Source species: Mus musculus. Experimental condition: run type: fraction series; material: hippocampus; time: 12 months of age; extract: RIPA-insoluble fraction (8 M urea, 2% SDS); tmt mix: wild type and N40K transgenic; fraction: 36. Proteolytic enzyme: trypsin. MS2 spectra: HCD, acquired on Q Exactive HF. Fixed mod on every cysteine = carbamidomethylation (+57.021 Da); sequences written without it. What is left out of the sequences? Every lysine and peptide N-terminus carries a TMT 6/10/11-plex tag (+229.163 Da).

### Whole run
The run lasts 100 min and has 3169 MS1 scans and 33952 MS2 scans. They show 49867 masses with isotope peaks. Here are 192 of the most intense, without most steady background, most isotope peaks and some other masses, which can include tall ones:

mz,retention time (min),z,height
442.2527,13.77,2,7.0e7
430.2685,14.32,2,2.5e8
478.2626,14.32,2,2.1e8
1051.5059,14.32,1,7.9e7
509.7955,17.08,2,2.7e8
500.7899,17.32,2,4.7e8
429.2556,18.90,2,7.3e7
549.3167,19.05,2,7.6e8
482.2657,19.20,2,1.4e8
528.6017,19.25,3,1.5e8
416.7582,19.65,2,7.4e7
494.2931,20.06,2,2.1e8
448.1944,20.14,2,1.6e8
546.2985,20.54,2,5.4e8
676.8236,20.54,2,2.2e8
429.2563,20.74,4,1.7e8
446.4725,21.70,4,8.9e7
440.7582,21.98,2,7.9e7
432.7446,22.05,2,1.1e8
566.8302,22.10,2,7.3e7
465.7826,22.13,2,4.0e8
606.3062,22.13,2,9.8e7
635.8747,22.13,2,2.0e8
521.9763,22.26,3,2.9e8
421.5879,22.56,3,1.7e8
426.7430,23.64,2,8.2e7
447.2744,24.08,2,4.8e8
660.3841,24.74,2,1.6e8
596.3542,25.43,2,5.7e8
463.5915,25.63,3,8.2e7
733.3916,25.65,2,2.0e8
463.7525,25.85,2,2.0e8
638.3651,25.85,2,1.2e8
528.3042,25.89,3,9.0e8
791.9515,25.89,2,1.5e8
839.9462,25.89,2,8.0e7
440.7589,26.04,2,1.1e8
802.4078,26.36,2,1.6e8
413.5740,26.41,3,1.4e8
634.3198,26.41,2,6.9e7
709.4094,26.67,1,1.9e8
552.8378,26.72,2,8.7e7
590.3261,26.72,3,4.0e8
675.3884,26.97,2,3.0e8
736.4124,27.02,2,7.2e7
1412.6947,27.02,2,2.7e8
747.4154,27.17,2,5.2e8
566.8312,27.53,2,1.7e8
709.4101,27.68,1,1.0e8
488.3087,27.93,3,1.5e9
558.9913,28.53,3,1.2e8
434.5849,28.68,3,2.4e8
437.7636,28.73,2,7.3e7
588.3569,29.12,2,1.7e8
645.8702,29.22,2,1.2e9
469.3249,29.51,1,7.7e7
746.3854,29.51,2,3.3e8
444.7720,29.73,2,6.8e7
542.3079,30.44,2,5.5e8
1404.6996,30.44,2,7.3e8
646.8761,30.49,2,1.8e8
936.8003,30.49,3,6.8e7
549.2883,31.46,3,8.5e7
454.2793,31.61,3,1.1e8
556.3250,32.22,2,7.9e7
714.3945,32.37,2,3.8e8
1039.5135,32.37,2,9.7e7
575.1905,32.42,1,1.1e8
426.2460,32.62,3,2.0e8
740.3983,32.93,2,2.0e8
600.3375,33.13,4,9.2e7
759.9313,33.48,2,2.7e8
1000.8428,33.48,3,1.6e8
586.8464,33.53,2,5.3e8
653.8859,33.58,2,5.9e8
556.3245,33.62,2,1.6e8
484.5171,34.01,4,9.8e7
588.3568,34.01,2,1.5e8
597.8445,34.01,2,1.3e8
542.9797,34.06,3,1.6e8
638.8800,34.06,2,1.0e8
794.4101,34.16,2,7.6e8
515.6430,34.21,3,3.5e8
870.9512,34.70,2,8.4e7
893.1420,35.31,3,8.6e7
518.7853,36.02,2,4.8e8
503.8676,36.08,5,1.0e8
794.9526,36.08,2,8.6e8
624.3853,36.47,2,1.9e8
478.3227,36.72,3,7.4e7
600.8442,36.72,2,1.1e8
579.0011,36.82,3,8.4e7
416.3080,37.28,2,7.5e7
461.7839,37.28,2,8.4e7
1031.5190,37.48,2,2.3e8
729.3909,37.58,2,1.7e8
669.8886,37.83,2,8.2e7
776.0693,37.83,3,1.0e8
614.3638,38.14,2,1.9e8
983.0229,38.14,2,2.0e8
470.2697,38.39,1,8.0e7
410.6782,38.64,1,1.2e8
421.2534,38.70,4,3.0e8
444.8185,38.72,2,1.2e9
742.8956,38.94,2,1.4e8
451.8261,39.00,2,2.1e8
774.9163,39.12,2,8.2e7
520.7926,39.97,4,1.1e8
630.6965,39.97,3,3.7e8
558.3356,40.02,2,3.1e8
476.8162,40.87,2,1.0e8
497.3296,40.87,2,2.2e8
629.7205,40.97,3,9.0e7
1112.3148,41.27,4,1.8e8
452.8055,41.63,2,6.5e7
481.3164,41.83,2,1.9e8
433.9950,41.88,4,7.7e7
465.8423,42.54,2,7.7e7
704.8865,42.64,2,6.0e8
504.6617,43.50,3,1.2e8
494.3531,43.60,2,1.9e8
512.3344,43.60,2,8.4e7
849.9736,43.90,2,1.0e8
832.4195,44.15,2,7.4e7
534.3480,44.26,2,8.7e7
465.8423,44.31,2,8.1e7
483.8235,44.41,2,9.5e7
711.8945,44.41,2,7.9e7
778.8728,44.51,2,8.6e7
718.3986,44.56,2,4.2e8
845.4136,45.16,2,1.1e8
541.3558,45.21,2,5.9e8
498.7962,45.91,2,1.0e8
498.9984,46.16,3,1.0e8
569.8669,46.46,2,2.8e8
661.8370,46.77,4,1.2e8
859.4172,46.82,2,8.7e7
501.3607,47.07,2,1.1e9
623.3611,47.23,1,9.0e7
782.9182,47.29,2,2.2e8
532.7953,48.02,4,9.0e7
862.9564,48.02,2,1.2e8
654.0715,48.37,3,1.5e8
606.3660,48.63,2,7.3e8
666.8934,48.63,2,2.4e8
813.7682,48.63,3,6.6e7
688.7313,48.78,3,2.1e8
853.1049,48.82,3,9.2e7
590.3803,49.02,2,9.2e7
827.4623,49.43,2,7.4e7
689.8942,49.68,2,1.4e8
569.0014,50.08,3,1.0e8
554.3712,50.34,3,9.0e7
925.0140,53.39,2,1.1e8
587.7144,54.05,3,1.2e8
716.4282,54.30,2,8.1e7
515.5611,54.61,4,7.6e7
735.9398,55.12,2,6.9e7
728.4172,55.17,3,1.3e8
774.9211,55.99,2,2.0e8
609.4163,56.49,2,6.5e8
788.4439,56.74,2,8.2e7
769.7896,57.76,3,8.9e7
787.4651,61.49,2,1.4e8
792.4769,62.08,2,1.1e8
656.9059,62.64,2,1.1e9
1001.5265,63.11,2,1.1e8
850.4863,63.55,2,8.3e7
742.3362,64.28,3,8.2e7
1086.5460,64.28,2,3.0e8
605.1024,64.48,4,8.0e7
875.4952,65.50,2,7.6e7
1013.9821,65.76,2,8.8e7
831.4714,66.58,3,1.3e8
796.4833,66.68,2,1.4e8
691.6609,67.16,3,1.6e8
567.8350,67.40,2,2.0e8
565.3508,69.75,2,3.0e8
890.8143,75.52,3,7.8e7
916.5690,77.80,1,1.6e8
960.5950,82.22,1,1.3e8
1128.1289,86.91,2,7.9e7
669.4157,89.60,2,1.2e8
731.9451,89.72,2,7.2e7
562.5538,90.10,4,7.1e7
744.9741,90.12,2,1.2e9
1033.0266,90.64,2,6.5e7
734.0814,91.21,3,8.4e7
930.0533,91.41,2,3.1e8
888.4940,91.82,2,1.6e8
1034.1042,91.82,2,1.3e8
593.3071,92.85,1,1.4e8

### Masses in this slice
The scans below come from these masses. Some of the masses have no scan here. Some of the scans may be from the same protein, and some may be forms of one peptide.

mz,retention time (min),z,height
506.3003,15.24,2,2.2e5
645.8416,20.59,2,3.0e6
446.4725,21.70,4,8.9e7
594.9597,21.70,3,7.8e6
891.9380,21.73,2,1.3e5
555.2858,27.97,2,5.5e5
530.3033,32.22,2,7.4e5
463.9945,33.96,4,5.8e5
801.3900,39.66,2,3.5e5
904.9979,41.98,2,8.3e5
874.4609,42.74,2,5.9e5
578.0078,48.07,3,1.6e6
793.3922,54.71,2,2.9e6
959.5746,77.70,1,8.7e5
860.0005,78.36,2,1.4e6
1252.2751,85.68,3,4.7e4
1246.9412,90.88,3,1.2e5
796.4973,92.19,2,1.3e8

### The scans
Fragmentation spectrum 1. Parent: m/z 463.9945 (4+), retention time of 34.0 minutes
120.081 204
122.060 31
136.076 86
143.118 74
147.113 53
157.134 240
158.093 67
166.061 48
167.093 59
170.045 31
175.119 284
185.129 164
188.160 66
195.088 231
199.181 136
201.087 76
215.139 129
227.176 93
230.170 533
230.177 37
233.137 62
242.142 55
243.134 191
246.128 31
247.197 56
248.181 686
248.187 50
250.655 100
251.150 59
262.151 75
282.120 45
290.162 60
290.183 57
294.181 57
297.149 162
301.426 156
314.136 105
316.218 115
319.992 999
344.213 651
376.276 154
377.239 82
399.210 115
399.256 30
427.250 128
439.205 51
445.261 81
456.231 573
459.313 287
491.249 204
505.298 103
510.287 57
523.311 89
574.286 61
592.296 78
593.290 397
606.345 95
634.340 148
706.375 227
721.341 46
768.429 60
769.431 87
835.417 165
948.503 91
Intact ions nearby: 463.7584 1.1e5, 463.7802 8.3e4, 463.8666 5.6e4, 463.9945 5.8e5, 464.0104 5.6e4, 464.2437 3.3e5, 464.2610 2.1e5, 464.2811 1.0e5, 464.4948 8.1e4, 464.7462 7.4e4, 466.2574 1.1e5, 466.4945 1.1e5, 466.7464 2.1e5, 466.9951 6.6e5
Rank 1: NM(ox)TEALLELHGHSR [almost certain, 99%]
From: Coronin-2B (Coro2b, Q8BH44)
Peak identities: y1-NH3 at 158.093 | y1 at 175.119 | whole tag at 230.170 | y2 at 262.151 | internal-GHS at 282.120 | y5++ at 297.149 | a1 at 316.218 | b1 at 344.213 | y3 at 399.210 | b2-CH4SO at 427.250 | y4-NH3 at 439.205 | y4 at 456.231 | b2 at 491.249 | b3-H2O at 574.286 | b3 at 592.296 | y5 at 593.290 | y6 at 706.375 | b4 at 721.341 | y7 at 835.417 | y8 at 948.503

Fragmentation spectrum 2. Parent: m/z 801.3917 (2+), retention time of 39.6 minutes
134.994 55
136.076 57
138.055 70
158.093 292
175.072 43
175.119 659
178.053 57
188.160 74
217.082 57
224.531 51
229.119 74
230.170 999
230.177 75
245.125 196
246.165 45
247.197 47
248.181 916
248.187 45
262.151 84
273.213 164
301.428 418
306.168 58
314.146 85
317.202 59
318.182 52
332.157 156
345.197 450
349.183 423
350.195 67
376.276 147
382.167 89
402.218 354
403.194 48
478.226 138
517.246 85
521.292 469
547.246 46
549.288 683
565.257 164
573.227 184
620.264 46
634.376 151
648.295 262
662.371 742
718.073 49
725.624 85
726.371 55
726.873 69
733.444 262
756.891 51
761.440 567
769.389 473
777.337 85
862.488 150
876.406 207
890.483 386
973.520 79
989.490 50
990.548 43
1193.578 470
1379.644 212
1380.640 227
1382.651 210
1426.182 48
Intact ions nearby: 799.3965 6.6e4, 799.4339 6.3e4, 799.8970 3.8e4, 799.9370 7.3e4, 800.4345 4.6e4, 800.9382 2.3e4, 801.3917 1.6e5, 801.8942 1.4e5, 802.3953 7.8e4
Rank 1: DGFLVEM(ox)SESSR [almost certain, 99%]
From: Active breakpoint cluster region-related protein (Abr, Q5SSL4)
Peak identities: y1-NH3 at 158.093 | internal-SS at 175.072 | y1 at 175.119 | internal-SE at 217.082 | internal-VE at 229.119 | whole tag at 230.170 | y2-NH3 at 245.125 | y2 at 262.151 | a1 at 317.202 | internal-GFL at 318.182 | y3-NH3 at 332.157 | b1 at 345.197 | y3 at 349.183 | b2 at 402.218 | y4 at 478.226 | a3 at 521.292 | y5-H2O at 547.246 | b3 at 549.288 | y5 at 565.257 | a4 at 634.376 | y6-CH4SO at 648.295 | b4 at 662.371 | a5 at 733.444 | b5 at 761.440 | precursor-CH4SO++ at 769.389 | y7-CH4SO at 777.337 | a6 at 862.488 | y8-CH4SO at 876.406 | b6 at 890.483 | b7-CH4SO at 973.520 | y9-CH4SO at 989.490 | y11-CH4SO at 1193.578

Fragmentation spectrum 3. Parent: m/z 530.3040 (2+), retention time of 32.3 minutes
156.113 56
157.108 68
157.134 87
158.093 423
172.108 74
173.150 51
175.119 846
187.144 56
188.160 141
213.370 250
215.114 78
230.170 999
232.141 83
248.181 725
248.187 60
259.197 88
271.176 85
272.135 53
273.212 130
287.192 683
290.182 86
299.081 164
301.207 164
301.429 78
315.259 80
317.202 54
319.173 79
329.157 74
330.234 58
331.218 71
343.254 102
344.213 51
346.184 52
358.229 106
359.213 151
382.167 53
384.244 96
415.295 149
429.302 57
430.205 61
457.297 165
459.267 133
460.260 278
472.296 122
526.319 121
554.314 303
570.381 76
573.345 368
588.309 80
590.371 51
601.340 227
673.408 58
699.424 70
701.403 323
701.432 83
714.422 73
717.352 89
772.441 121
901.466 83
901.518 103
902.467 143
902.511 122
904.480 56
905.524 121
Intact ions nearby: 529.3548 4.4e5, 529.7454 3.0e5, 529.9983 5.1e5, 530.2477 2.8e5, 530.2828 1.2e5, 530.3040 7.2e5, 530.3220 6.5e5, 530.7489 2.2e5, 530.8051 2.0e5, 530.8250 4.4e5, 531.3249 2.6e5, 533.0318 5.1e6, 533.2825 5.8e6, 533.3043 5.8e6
Rank 1: IEELGGGR [almost certain, 99%]
From: Protein phosphatase Slingshot homolog 2 (Ssh2, Q5SW75)
Peak identities: y1-H2O at 157.108 | y1-NH3 at 158.093 | y1 at 175.119 | y2-NH3 at 215.114 | whole tag at 230.170 | y2 at 232.141 | y3-NH3 at 272.135 | a1 at 315.259 | y4-NH3 at 329.157 | b1 at 343.254 | y4 at 346.184 | y5 at 459.267 | b2 at 472.296 | a3 at 573.345 | y6 at 588.309 | b3 at 601.340 | b4 at 714.422 | y7 at 717.352

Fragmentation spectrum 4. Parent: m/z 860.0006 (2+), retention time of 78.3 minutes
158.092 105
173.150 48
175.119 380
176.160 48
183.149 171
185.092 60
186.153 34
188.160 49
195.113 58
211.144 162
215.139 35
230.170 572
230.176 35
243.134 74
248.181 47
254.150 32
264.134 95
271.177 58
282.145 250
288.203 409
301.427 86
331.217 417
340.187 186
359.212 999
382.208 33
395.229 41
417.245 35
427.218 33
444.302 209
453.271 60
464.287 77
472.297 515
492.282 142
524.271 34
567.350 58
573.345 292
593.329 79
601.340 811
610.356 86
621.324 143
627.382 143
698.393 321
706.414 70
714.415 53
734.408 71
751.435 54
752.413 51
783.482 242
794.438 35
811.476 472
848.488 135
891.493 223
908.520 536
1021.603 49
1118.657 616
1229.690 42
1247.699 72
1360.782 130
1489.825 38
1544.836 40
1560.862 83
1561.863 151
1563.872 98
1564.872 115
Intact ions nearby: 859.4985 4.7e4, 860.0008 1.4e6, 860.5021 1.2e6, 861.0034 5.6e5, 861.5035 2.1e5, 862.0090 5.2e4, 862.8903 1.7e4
Rank 1: ELEPLPPSPLELR [almost certain, 99%]
From: Adhesion G protein-coupled receptor B1 (Adgrb1, Q3UHD1)
Peak identities: y1-NH3 at 158.092 | y1 at 175.119 | internal-PL-CO at 183.149 | internal-PS at 185.092 | internal-PP at 195.113 | internal-PL at 211.144 | internal-LE-CO at 215.139 | whole tag at 230.170 | internal-LE at 243.134 | internal-PPS-H2O at 264.134 | y2-NH3 at 271.177 | internal-PPS at 282.145 | y2 at 288.203 | a1 at 331.217 | internal-LEP at 340.187 | b1 at 359.212 | internal-LPPS at 395.229 | y3 at 417.245 | internal-SPLE at 427.218 | a2 at 444.302 | internal-LEPL at 453.271 | b2 at 472.297 | internal-PLPPS at 492.282 | internal-PSPLE at 524.271 | a3 at 573.345 | b3 at 601.340 | y5-NH3 at 610.356 | internal-PPSPLE at 621.324 | y5 at 627.382 | b4 at 698.393 | y6 at 714.415 | a5 at 783.482 | y7-NH3 at 794.438 | b5 at 811.476 | y8-NH3 at 891.493 | b6 at 908.520 | y9 at 1021.603 | y10 at 1118.657 | y11-H2O at 1229.690 | y11 at 1247.699 | y12 at 1360.782

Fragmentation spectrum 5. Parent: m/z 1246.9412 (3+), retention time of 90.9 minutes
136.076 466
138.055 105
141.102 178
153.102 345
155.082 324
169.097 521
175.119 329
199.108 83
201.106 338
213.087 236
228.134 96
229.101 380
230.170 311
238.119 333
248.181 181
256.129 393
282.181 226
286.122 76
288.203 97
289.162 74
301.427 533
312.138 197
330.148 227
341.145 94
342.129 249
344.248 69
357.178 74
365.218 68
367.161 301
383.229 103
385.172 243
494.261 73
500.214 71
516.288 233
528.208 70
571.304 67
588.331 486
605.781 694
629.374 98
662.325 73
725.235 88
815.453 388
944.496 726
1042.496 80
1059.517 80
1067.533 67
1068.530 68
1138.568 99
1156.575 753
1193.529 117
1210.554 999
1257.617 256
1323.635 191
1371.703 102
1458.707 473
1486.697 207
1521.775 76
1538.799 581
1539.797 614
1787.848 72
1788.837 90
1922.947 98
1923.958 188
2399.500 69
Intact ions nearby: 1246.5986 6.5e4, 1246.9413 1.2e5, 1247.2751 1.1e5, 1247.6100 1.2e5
Rank 1: RSDSYQEDIYPMTPGTEPALTPDEWLGGINR via the M+1 peak [almost certain, 99%]
From: Coronin-2B (Coro2b, Q8BH44)
Peak identities: Y immonium at 136.076 | internal-PA-CO at 141.102 | internal-PG at 155.082 | internal-PA at 169.097 | y1 at 175.119 | internal-TP at 199.108 | internal-PM-CO at 201.106 | internal-PD at 213.087 | internal-IN at 228.134 | internal-PM at 229.101 | whole tag at 230.170 | internal-TPG-H2O at 238.119 | internal-TPG at 256.129 | internal-PAL at 282.181 | y2 at 289.162 | internal-PMT-H2O at 312.138 | internal-PMT at 330.148 | internal-PDE at 342.129 | internal-TPGT at 357.178 | internal-PALT at 383.229 | internal-PGTE at 385.172 | y5 at 516.288 | internal-PDEW at 528.208 | b3-NH3 at 571.304 | b3 at 588.331 | b8++ at 605.781 | y6 at 629.374 | b9++ at 662.325 | y7 at 815.453 | y8 at 944.496 | y9-NH3 at 1042.496 | y9 at 1059.517 | y10-H2O at 1138.568 | y10 at 1156.575 | b8-NH3 at 1193.529 | b8 at 1210.554 | y11 at 1257.617 | b9 at 1323.635 | a10 at 1458.707 | b10 at 1486.697 | y14-NH3 at 1521.775 | y14 at 1538.799 | y14 isotope at 1539.797 | y18 at 1922.947 | y18 isotope at 1923.958

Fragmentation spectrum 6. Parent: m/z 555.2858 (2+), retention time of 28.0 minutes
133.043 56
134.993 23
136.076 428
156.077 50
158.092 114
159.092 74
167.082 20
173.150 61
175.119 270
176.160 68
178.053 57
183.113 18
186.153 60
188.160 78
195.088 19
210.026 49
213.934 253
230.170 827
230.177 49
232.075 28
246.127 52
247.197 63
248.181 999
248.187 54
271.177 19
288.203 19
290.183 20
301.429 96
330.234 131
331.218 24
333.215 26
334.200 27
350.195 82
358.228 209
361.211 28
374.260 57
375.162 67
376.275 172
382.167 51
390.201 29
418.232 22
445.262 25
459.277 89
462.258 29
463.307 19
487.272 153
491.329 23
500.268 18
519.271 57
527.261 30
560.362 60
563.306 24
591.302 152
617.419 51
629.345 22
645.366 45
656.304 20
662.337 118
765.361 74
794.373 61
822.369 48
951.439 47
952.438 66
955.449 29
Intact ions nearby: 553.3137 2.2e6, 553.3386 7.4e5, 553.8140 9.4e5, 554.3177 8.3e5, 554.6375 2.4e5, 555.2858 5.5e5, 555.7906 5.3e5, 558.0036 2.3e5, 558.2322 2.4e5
Rank 1: MTEACIR [highly likely, 90%]
From: Nuclear factor NF-kappa-B p105 subunit (Nfkb1, P25799)
Peak identities: C(cam) immonium at 133.043 | y1-NH3 at 158.092 | y1 at 175.119 | whole tag at 230.170 | y2-NH3 at 271.177 | y2 at 288.203 | a1 at 333.215 | b1 at 361.211 | b2 at 462.258 | y4 at 519.271 | a3 at 563.306 | b3 at 591.302 | b4 at 662.337 | a5 at 794.373 | b5 at 822.369

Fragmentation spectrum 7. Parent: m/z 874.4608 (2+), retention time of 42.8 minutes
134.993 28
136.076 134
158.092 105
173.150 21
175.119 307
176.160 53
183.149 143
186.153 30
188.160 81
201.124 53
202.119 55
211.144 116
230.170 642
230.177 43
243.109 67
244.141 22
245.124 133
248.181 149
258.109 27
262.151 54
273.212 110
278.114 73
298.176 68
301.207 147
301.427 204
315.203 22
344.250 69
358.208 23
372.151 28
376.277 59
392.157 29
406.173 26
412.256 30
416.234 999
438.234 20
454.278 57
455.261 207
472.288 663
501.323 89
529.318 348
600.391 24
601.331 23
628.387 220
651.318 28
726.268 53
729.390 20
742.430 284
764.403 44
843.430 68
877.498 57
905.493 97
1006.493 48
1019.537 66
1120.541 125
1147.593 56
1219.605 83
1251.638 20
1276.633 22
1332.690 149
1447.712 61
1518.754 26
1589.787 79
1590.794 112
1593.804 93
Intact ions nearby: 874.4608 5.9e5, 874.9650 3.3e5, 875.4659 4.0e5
Rank 1: ADIVNYNQEPLSR [almost certain, 99%]
From: Ras-related protein Rab-28 (Rab28, Q99KL7)
Peak identities: Y immonium at 136.076 | y1-NH3 at 158.092 | y1 at 175.119 | internal-PL-CO at 183.149 | internal-LS at 201.124 | internal-PL at 211.144 | whole tag at 230.170 | internal-NQ at 243.109 | y2-H2O at 244.141 | y2-NH3 at 245.124 | internal-QE at 258.109 | y2 at 262.151 | a1 at 273.212 | internal-NY at 278.114 | internal-PLS at 298.176 | b1 at 301.207 | y3-NH3 at 358.208 | internal-NQE at 372.151 | internal-NYN at 392.157 | internal-YNQ at 406.173 | b2 at 416.234 | y4-H2O at 454.278 | y4-NH3 at 455.261 | y4 at 472.288 | a3 at 501.323 | b3 at 529.318 | a4 at 600.391 | y5 at 601.331 | b4 at 628.387 | y6 at 729.390 | b5 at 742.430 | y7 at 843.430 | a6 at 877.498 | b6 at 905.493 | y8 at 1006.493 | b7 at 1019.537 | y9 at 1120.541 | b8 at 1147.593 | y10 at 1219.605 | b9 at 1276.633 | y11 at 1332.690 | y12 at 1447.712

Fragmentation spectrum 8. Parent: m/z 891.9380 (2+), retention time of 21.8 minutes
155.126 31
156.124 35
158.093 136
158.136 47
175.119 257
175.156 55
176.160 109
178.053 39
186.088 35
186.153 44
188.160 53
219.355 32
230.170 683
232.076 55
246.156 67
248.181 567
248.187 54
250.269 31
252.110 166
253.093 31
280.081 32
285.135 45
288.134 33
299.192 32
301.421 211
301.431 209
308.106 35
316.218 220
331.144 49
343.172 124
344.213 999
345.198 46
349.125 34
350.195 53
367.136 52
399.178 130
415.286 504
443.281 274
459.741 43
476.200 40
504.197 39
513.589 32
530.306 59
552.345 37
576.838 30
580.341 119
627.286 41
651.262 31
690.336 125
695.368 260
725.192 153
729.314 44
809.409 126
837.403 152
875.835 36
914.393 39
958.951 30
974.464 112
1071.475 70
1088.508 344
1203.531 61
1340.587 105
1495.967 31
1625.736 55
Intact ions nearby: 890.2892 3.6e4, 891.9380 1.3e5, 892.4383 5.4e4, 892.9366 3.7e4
Rank 1: NVHDNHFCAVNAR [almost certain, 99%]
From: Coronin-2B (Coro2b, Q8BH44)
Peak identities: y1-NH3 at 158.093 | y1 at 175.119 | internal-NA at 186.088 | whole tag at 230.170 | internal-CA at 232.076 | y2 at 246.156 | internal-NH at 252.110 | internal-HD at 253.093 | internal-HF at 285.135 | internal-FC at 308.106 | a1 at 316.218 | internal-CAV at 331.144 | y3-NH3 at 343.172 | b1 at 344.213 | internal-HDN at 367.136 | internal-NHF at 399.178 | a2 at 415.286 | b2 at 443.281 | internal-HDNH at 504.197 | y5 at 530.306 | a3 at 552.345 | b3 at 580.341 | b8++ at 627.286 | y6 at 690.336 | b4 at 695.368 | b5 at 809.409 | y7 at 837.403 | y8 at 974.464 | y9-NH3 at 1071.475 | y9 at 1088.508 | y10 at 1203.531 | y11 at 1340.587

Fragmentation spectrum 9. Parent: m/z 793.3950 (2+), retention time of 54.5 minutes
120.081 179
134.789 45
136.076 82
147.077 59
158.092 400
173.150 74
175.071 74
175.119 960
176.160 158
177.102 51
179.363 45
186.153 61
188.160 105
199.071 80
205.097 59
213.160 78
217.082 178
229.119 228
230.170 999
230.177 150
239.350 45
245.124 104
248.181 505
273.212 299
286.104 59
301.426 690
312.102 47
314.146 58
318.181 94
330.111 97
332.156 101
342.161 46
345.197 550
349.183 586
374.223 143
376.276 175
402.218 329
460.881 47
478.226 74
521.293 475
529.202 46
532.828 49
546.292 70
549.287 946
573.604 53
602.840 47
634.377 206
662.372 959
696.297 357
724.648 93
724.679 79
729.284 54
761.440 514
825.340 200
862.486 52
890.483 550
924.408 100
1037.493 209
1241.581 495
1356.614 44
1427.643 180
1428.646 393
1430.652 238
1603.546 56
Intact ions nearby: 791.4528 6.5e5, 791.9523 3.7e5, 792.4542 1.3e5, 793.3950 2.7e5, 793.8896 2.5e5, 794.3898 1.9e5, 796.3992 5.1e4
Relative to scan 2, the neutral mass is about 15.99 Da lighter. Shared peaks include scan 2's b2, b3, b4, b5, b6, y1, y3 and y4.
Rank 1: DGFLVEMSESSR [almost certain, 99%]
From: Active breakpoint cluster region-related protein (Abr, Q5SSL4)
Peak identities: F immonium at 120.081 | internal-SS-CO at 147.077 | y1-NH3 at 158.092 | internal-SS at 175.071 | y1 at 175.119 | internal-GF-CO at 177.102 | internal-SE-H2O at 199.071 | internal-GF at 205.097 | internal-LV at 213.160 | internal-SE at 217.082 | internal-VE at 229.119 | whole tag at 230.170 | y2-NH3 at 245.124 | internal-GFL at 318.181 | y3-NH3 at 332.156 | b1 at 345.197 | y3 at 349.183 | a2 at 374.223 | b2 at 402.218 | y4 at 478.226 | a3 at 521.293 | b3 at 549.287 | a4 at 634.377 | b4 at 662.372 | y6 at 696.297 | b5 at 761.440 | y7 at 825.340 | a6 at 862.486 | b6 at 890.483 | y8 at 924.408 | y9 at 1037.493 | y11 at 1241.581

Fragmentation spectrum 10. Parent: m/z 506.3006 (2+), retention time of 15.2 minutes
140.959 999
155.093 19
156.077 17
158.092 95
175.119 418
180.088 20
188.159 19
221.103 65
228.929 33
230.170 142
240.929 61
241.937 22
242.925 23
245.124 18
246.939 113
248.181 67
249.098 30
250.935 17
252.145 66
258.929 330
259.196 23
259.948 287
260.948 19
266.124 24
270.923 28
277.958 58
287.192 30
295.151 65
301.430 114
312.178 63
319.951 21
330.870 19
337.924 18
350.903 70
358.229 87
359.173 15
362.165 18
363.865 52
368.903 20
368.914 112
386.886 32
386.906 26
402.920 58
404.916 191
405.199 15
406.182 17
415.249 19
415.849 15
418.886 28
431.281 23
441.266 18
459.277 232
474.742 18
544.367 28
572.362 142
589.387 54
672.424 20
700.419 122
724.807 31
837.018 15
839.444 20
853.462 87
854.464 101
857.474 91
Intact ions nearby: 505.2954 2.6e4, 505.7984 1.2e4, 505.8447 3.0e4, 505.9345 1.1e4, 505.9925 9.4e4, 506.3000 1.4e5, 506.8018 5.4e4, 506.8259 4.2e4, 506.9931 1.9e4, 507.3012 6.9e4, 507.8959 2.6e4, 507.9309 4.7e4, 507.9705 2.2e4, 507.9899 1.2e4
Rank 1: GATLQHR [almost certain, 98%]
From: Autophagy-related protein 2 homolog B (Atg2b, Q80XK6)
Peak identities: y1-NH3 at 158.092 | y1 at 175.119 | whole tag at 230.170 | a1 at 259.196 | b1 at 287.192 | y2-NH3 at 295.151 | y2 at 312.178 | b2 at 358.229 | a3 at 431.281 | b3-H2O at 441.266 | b3 at 459.277 | a4 at 544.367 | b4 at 572.362 | a5 at 672.424 | b5 at 700.419

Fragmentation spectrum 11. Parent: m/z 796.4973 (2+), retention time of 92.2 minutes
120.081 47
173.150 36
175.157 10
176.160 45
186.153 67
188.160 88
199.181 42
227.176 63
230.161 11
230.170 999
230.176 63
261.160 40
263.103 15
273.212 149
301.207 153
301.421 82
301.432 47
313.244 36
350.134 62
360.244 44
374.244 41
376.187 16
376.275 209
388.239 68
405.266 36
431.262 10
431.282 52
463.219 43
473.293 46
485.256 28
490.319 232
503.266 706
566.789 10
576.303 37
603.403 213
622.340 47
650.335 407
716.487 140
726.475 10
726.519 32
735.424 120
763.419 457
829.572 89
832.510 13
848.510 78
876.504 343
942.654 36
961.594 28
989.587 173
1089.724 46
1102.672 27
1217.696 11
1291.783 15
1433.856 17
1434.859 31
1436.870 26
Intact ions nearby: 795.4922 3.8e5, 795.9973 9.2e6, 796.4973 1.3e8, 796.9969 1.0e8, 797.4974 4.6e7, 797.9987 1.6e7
Rank 1: ASDFLLLLNK [almost certain, 99%]
From: Protein XRP2 (Rp2, Q9EPK2)
Peak identities: F immonium at 120.081 | internal-LL-CO at 199.181 | internal-LL at 227.176 | whole tag at 230.170 | internal-FL at 261.160 | internal-DF at 263.103 | a1 at 273.212 | b1 at 301.207 | internal-SDF at 350.134 | a2 at 360.244 | internal-FLL at 374.244 | internal-DFL at 376.187 | y1 at 376.275 | b2 at 388.239 | internal-SDFL at 463.219 | y2-NH3 at 473.293 | b3-H2O at 485.256 | y2 at 490.319 | b3 at 503.266 | y3 at 603.403 | a4 at 622.340 | b4 at 650.335 | y4 at 716.487 | a5 at 735.424 | b5 at 763.419 | y5 at 829.572 | a6 at 848.510 | b6 at 876.504 | y6 at 942.654 | a7 at 961.594 | b7 at 989.587 | y7 at 1089.724 | b8 at 1102.672 | y9 at 1291.783

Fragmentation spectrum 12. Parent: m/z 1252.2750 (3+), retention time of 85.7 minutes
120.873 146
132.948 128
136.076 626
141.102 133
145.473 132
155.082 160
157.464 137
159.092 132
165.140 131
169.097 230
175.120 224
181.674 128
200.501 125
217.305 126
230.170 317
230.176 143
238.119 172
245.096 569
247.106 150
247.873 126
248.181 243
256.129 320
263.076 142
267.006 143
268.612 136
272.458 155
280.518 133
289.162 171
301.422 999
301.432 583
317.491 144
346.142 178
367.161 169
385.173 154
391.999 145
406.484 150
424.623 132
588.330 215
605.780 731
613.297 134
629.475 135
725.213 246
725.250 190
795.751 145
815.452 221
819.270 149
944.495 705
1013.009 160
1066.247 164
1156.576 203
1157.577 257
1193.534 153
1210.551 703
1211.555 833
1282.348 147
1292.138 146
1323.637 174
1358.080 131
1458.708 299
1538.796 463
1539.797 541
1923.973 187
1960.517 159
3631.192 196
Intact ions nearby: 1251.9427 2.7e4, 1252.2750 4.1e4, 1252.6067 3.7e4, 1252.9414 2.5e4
Rank 1: RSDSYQEDIYPMTP(ox)GTEPALTPDEWLGGINR via the M+1 peak [about even, 55%]; else RSDSYQEDIYPM(ox)TPGTEPALTPDEWLGGINR via the M+1 peak [less likely, 30%]; else other [less likely, 15%]
From: Coronin-2B (Coro2b, Q8BH44)
Peak identities (top candidate): Y immonium at 136.076 | W immonium at 159.092 | y1 at 175.120 | whole tag at 230.170 | y2 at 289.162 | internal-MTP(ox) at 346.142 | internal-GTEP at 385.173 | b3 at 588.330 | b8++ at 605.780 | y7 at 815.452 | y8 at 944.495 | y10 at 1156.576 | y10 isotope at 1157.577 | b8-NH3 at 1193.534 | b8 at 1210.551 | b8 isotope at 1211.555 | b9 at 1323.637 | y14 at 1538.796 | y14 isotope at 1539.797

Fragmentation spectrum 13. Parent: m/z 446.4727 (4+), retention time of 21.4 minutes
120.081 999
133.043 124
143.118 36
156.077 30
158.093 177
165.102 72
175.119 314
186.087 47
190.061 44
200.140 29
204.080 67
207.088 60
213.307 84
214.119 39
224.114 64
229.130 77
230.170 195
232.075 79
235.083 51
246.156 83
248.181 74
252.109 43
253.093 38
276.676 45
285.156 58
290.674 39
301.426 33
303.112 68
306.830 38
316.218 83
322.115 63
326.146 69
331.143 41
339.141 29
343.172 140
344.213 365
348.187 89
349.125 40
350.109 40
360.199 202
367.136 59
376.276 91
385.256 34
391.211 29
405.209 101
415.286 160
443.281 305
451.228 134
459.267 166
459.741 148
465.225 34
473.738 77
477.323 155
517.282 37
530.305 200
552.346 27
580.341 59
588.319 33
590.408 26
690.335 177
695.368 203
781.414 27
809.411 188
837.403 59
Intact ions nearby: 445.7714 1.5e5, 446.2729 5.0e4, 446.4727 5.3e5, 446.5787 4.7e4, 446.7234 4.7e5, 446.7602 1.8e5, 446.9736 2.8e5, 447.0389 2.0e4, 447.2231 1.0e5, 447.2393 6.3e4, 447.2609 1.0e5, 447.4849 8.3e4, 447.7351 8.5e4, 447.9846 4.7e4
The same neutral mass as scan 8, in a different charge state and at about the same time. Shared peaks include scan 8's b3, b4, b5, y1, y2, y5, y6 and y7.
Rank 1: NVHDNHFCAVNAR [almost certain, 99%]
From: Coronin-2B (Coro2b, Q8BH44)
Peak identities: F immonium at 120.081 | C(cam) immonium at 133.043 | y1-NH3 at 158.093 | y1 at 175.119 | internal-NA at 186.087 | internal-CA-CO at 204.080 | internal-VN at 214.119 | internal-NH-CO at 224.114 | y2-NH3 at 229.130 | whole tag at 230.170 | internal-CA at 232.075 | y2 at 246.156 | internal-NH at 252.109 | internal-HD at 253.093 | internal-AVN at 285.156 | b3++ at 290.674 | a1 at 316.218 | internal-CAV at 331.143 | y3-NH3 at 343.172 | b1 at 344.213 | b4++ at 348.187 | y3 at 360.199 | internal-HDN at 367.136 | b5++ at 405.209 | a2 at 415.286 | b2 at 443.281 | y4 at 459.267 | b6-NH3++ at 465.225 | b6++ at 473.738 | y5 at 530.305 | a3 at 552.346 | b3 at 580.341 | y6 at 690.335 | b4 at 695.368 | a5 at 781.414 | b5 at 809.411 | y7 at 837.403

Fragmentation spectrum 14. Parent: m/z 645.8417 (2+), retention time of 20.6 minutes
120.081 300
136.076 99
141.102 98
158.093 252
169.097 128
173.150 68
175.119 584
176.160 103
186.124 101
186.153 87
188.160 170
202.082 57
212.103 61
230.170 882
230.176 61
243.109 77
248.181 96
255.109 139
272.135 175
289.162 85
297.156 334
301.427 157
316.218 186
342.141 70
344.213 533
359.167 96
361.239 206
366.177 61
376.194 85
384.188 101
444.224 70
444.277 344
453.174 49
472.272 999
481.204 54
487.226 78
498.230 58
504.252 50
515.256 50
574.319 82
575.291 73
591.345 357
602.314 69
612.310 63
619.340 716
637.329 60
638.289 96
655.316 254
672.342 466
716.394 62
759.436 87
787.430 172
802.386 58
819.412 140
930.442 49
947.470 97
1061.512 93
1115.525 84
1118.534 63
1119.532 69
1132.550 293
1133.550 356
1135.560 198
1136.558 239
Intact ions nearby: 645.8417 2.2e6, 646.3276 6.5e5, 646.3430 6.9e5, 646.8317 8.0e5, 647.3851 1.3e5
Rank 1: NQFPAQSNR [almost certain, 99%]
From: Acid sphingomyelinase-like phosphodiesterase 3b (Smpdl3b, P58242)
Peak identities: F immonium at 120.081 | internal-PA-CO at 141.102 | y1-NH3 at 158.093 | internal-PA at 169.097 | y1 at 175.119 | internal-SN at 202.082 | whole tag at 230.170 | y2-NH3 at 272.135 | y2 at 289.162 | internal-PAQ at 297.156 | a1 at 316.218 | b1 at 344.213 | y3-NH3 at 359.167 | y3 at 376.194 | internal-PAQS at 384.188 | internal-QFPA at 444.224 | a2 at 444.277 | b2 at 472.272 | y4-NH3 at 487.226 | internal-PAQSN at 498.230 | y4 at 504.252 | y5 at 575.291 | a3 at 591.345 | b3-NH3 at 602.314 | b3 at 619.340 | precursor-NH3++ at 637.329 | y6-NH3 at 655.316 | y6 at 672.342 | b4 at 716.394 | a5 at 759.436 | b5 at 787.430 | y7-NH3 at 802.386 | y7 at 819.412 | y8-NH3 at 930.442 | y8 at 947.470

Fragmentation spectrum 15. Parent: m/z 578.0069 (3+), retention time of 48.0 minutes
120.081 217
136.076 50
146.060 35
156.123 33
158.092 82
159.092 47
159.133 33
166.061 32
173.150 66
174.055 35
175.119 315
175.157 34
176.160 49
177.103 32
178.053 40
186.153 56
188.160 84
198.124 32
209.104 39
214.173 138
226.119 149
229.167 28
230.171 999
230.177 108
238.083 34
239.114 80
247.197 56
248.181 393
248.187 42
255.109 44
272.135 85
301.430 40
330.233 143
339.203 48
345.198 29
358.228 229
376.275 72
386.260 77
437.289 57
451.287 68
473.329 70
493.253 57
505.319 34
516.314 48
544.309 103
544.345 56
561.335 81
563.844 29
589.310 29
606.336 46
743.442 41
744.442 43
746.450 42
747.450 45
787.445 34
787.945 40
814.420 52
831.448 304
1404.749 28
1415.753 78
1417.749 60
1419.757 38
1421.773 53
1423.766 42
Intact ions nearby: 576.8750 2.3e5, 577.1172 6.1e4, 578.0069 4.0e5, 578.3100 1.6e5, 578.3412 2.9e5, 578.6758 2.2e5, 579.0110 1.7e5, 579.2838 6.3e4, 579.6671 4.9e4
Rank 1: QWKPQLGFNR [almost certain, 99%]
From: 5'-3' exoribonuclease 2 (Xrn2, Q9DBR1)
Peak identities: F immonium at 120.081 | y1-NH3 at 158.092 | W immonium at 159.092 | y1 at 175.119 | whole tag at 230.171 | y2-NH3 at 272.135 | a1 at 330.233 | internal-PQL at 339.203 | b1 at 358.228 | b3++ at 451.287 | y4 at 493.253 | a2 at 516.314 | b2 at 544.309 | b5++ at 563.844 | y5-NH3 at 589.310 | y5 at 606.336 | y7-NH3 at 814.420 | y7 at 831.448

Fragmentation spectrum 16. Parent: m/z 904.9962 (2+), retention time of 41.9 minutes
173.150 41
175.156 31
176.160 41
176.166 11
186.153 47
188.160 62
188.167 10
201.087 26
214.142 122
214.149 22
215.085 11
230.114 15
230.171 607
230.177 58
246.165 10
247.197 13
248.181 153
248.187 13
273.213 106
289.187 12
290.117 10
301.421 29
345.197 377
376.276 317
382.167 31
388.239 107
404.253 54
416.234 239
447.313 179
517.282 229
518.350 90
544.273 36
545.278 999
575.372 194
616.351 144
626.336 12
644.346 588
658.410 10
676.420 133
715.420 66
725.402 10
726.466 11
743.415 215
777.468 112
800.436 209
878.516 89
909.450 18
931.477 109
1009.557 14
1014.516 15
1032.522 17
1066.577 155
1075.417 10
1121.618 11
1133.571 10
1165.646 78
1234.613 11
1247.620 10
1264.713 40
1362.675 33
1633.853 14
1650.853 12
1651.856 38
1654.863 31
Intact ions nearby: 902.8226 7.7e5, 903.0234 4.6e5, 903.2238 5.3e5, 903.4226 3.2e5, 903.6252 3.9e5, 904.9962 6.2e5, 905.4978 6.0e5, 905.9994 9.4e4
Rank 1: DAEVVGMTTTGAAK [almost certain, 99%]
From: NFX1-type zinc finger-containing protein 1 (Znfx1, Q8R151)
Peak identities: internal-AE at 201.087 | internal-TGA at 230.114 | whole tag at 230.171 | internal-GMT at 290.117 | b1 at 345.197 | y1 at 376.276 | a2 at 388.239 | b2 at 416.234 | y2 at 447.313 | a3 at 517.282 | y3 at 518.350 | b3 at 545.278 | y4 at 575.372 | a4 at 616.351 | b4-H2O at 626.336 | b4 at 644.346 | y5-H2O at 658.410 | y5 at 676.420 | a5 at 715.420 | b5-H2O at 725.402 | b5 at 743.415 | y6 at 777.468 | b6 at 800.436 | y7 at 878.516 | b7 at 931.477 | y8 at 1009.557 | b8-H2O at 1014.516 | b8 at 1032.522 | y9 at 1066.577 | b9 at 1133.571 | y10 at 1165.646 | b10 at 1234.613 | y11 at 1264.713 | b12 at 1362.675

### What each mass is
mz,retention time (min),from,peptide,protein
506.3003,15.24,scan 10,GATLQHR,Atg2b
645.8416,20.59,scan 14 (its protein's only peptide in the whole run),NQFPAQSNR,Smpdl3b (rests on one peptide)
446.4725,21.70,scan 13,NVHDNHFCAVNAR,Coro2b
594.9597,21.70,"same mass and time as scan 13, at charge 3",NVHDNHFCAVNAR,Coro2b
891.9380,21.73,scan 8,NVHDNHFCAVNAR,Coro2b
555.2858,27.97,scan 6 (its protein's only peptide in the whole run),MTEACIR,Nfkb1 (rests on one peptide)
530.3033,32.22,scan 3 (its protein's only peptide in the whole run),IEELGGGR,Ssh2 (rests on one peptide)
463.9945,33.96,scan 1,NM(ox)TEALLELHGHSR,Coro2b
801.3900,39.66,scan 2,DGFLVEM(ox)SESSR,Abr
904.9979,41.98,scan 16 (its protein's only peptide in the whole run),DAEVVGMTTTGAAK,Znfx1 (rests on one peptide)
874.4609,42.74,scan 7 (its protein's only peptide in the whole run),ADIVNYNQEPLSR,Rab28 (rests on one peptide)
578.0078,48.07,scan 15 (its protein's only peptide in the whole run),QWKPQLGFNR,Xrn2 (rests on one peptide)
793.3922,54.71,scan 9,DGFLVEMSESSR,Abr
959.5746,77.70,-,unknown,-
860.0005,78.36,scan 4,ELEPLPPSPLELR,Adgrb1
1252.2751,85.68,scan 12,RSDSYQEDIYPMTP(ox)GTEPALTPDEWLGGINR via the M+1 peak (site uncertain),Coro2b
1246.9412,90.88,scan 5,RSDSYQEDIYPMTPGTEPALTPDEWLGGINR via the M+1 peak,Coro2b
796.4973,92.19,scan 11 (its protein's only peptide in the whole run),ASDFLLLLNK,Rp2 (rests on one peptide)

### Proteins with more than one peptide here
- Scans 1, 5, 8, 12 and 13: 3 peptides of Coronin-2B (Coro2b, Q8BH44). These scans cover residues 39-51, 125-138 and 360-390 of its 480 residues.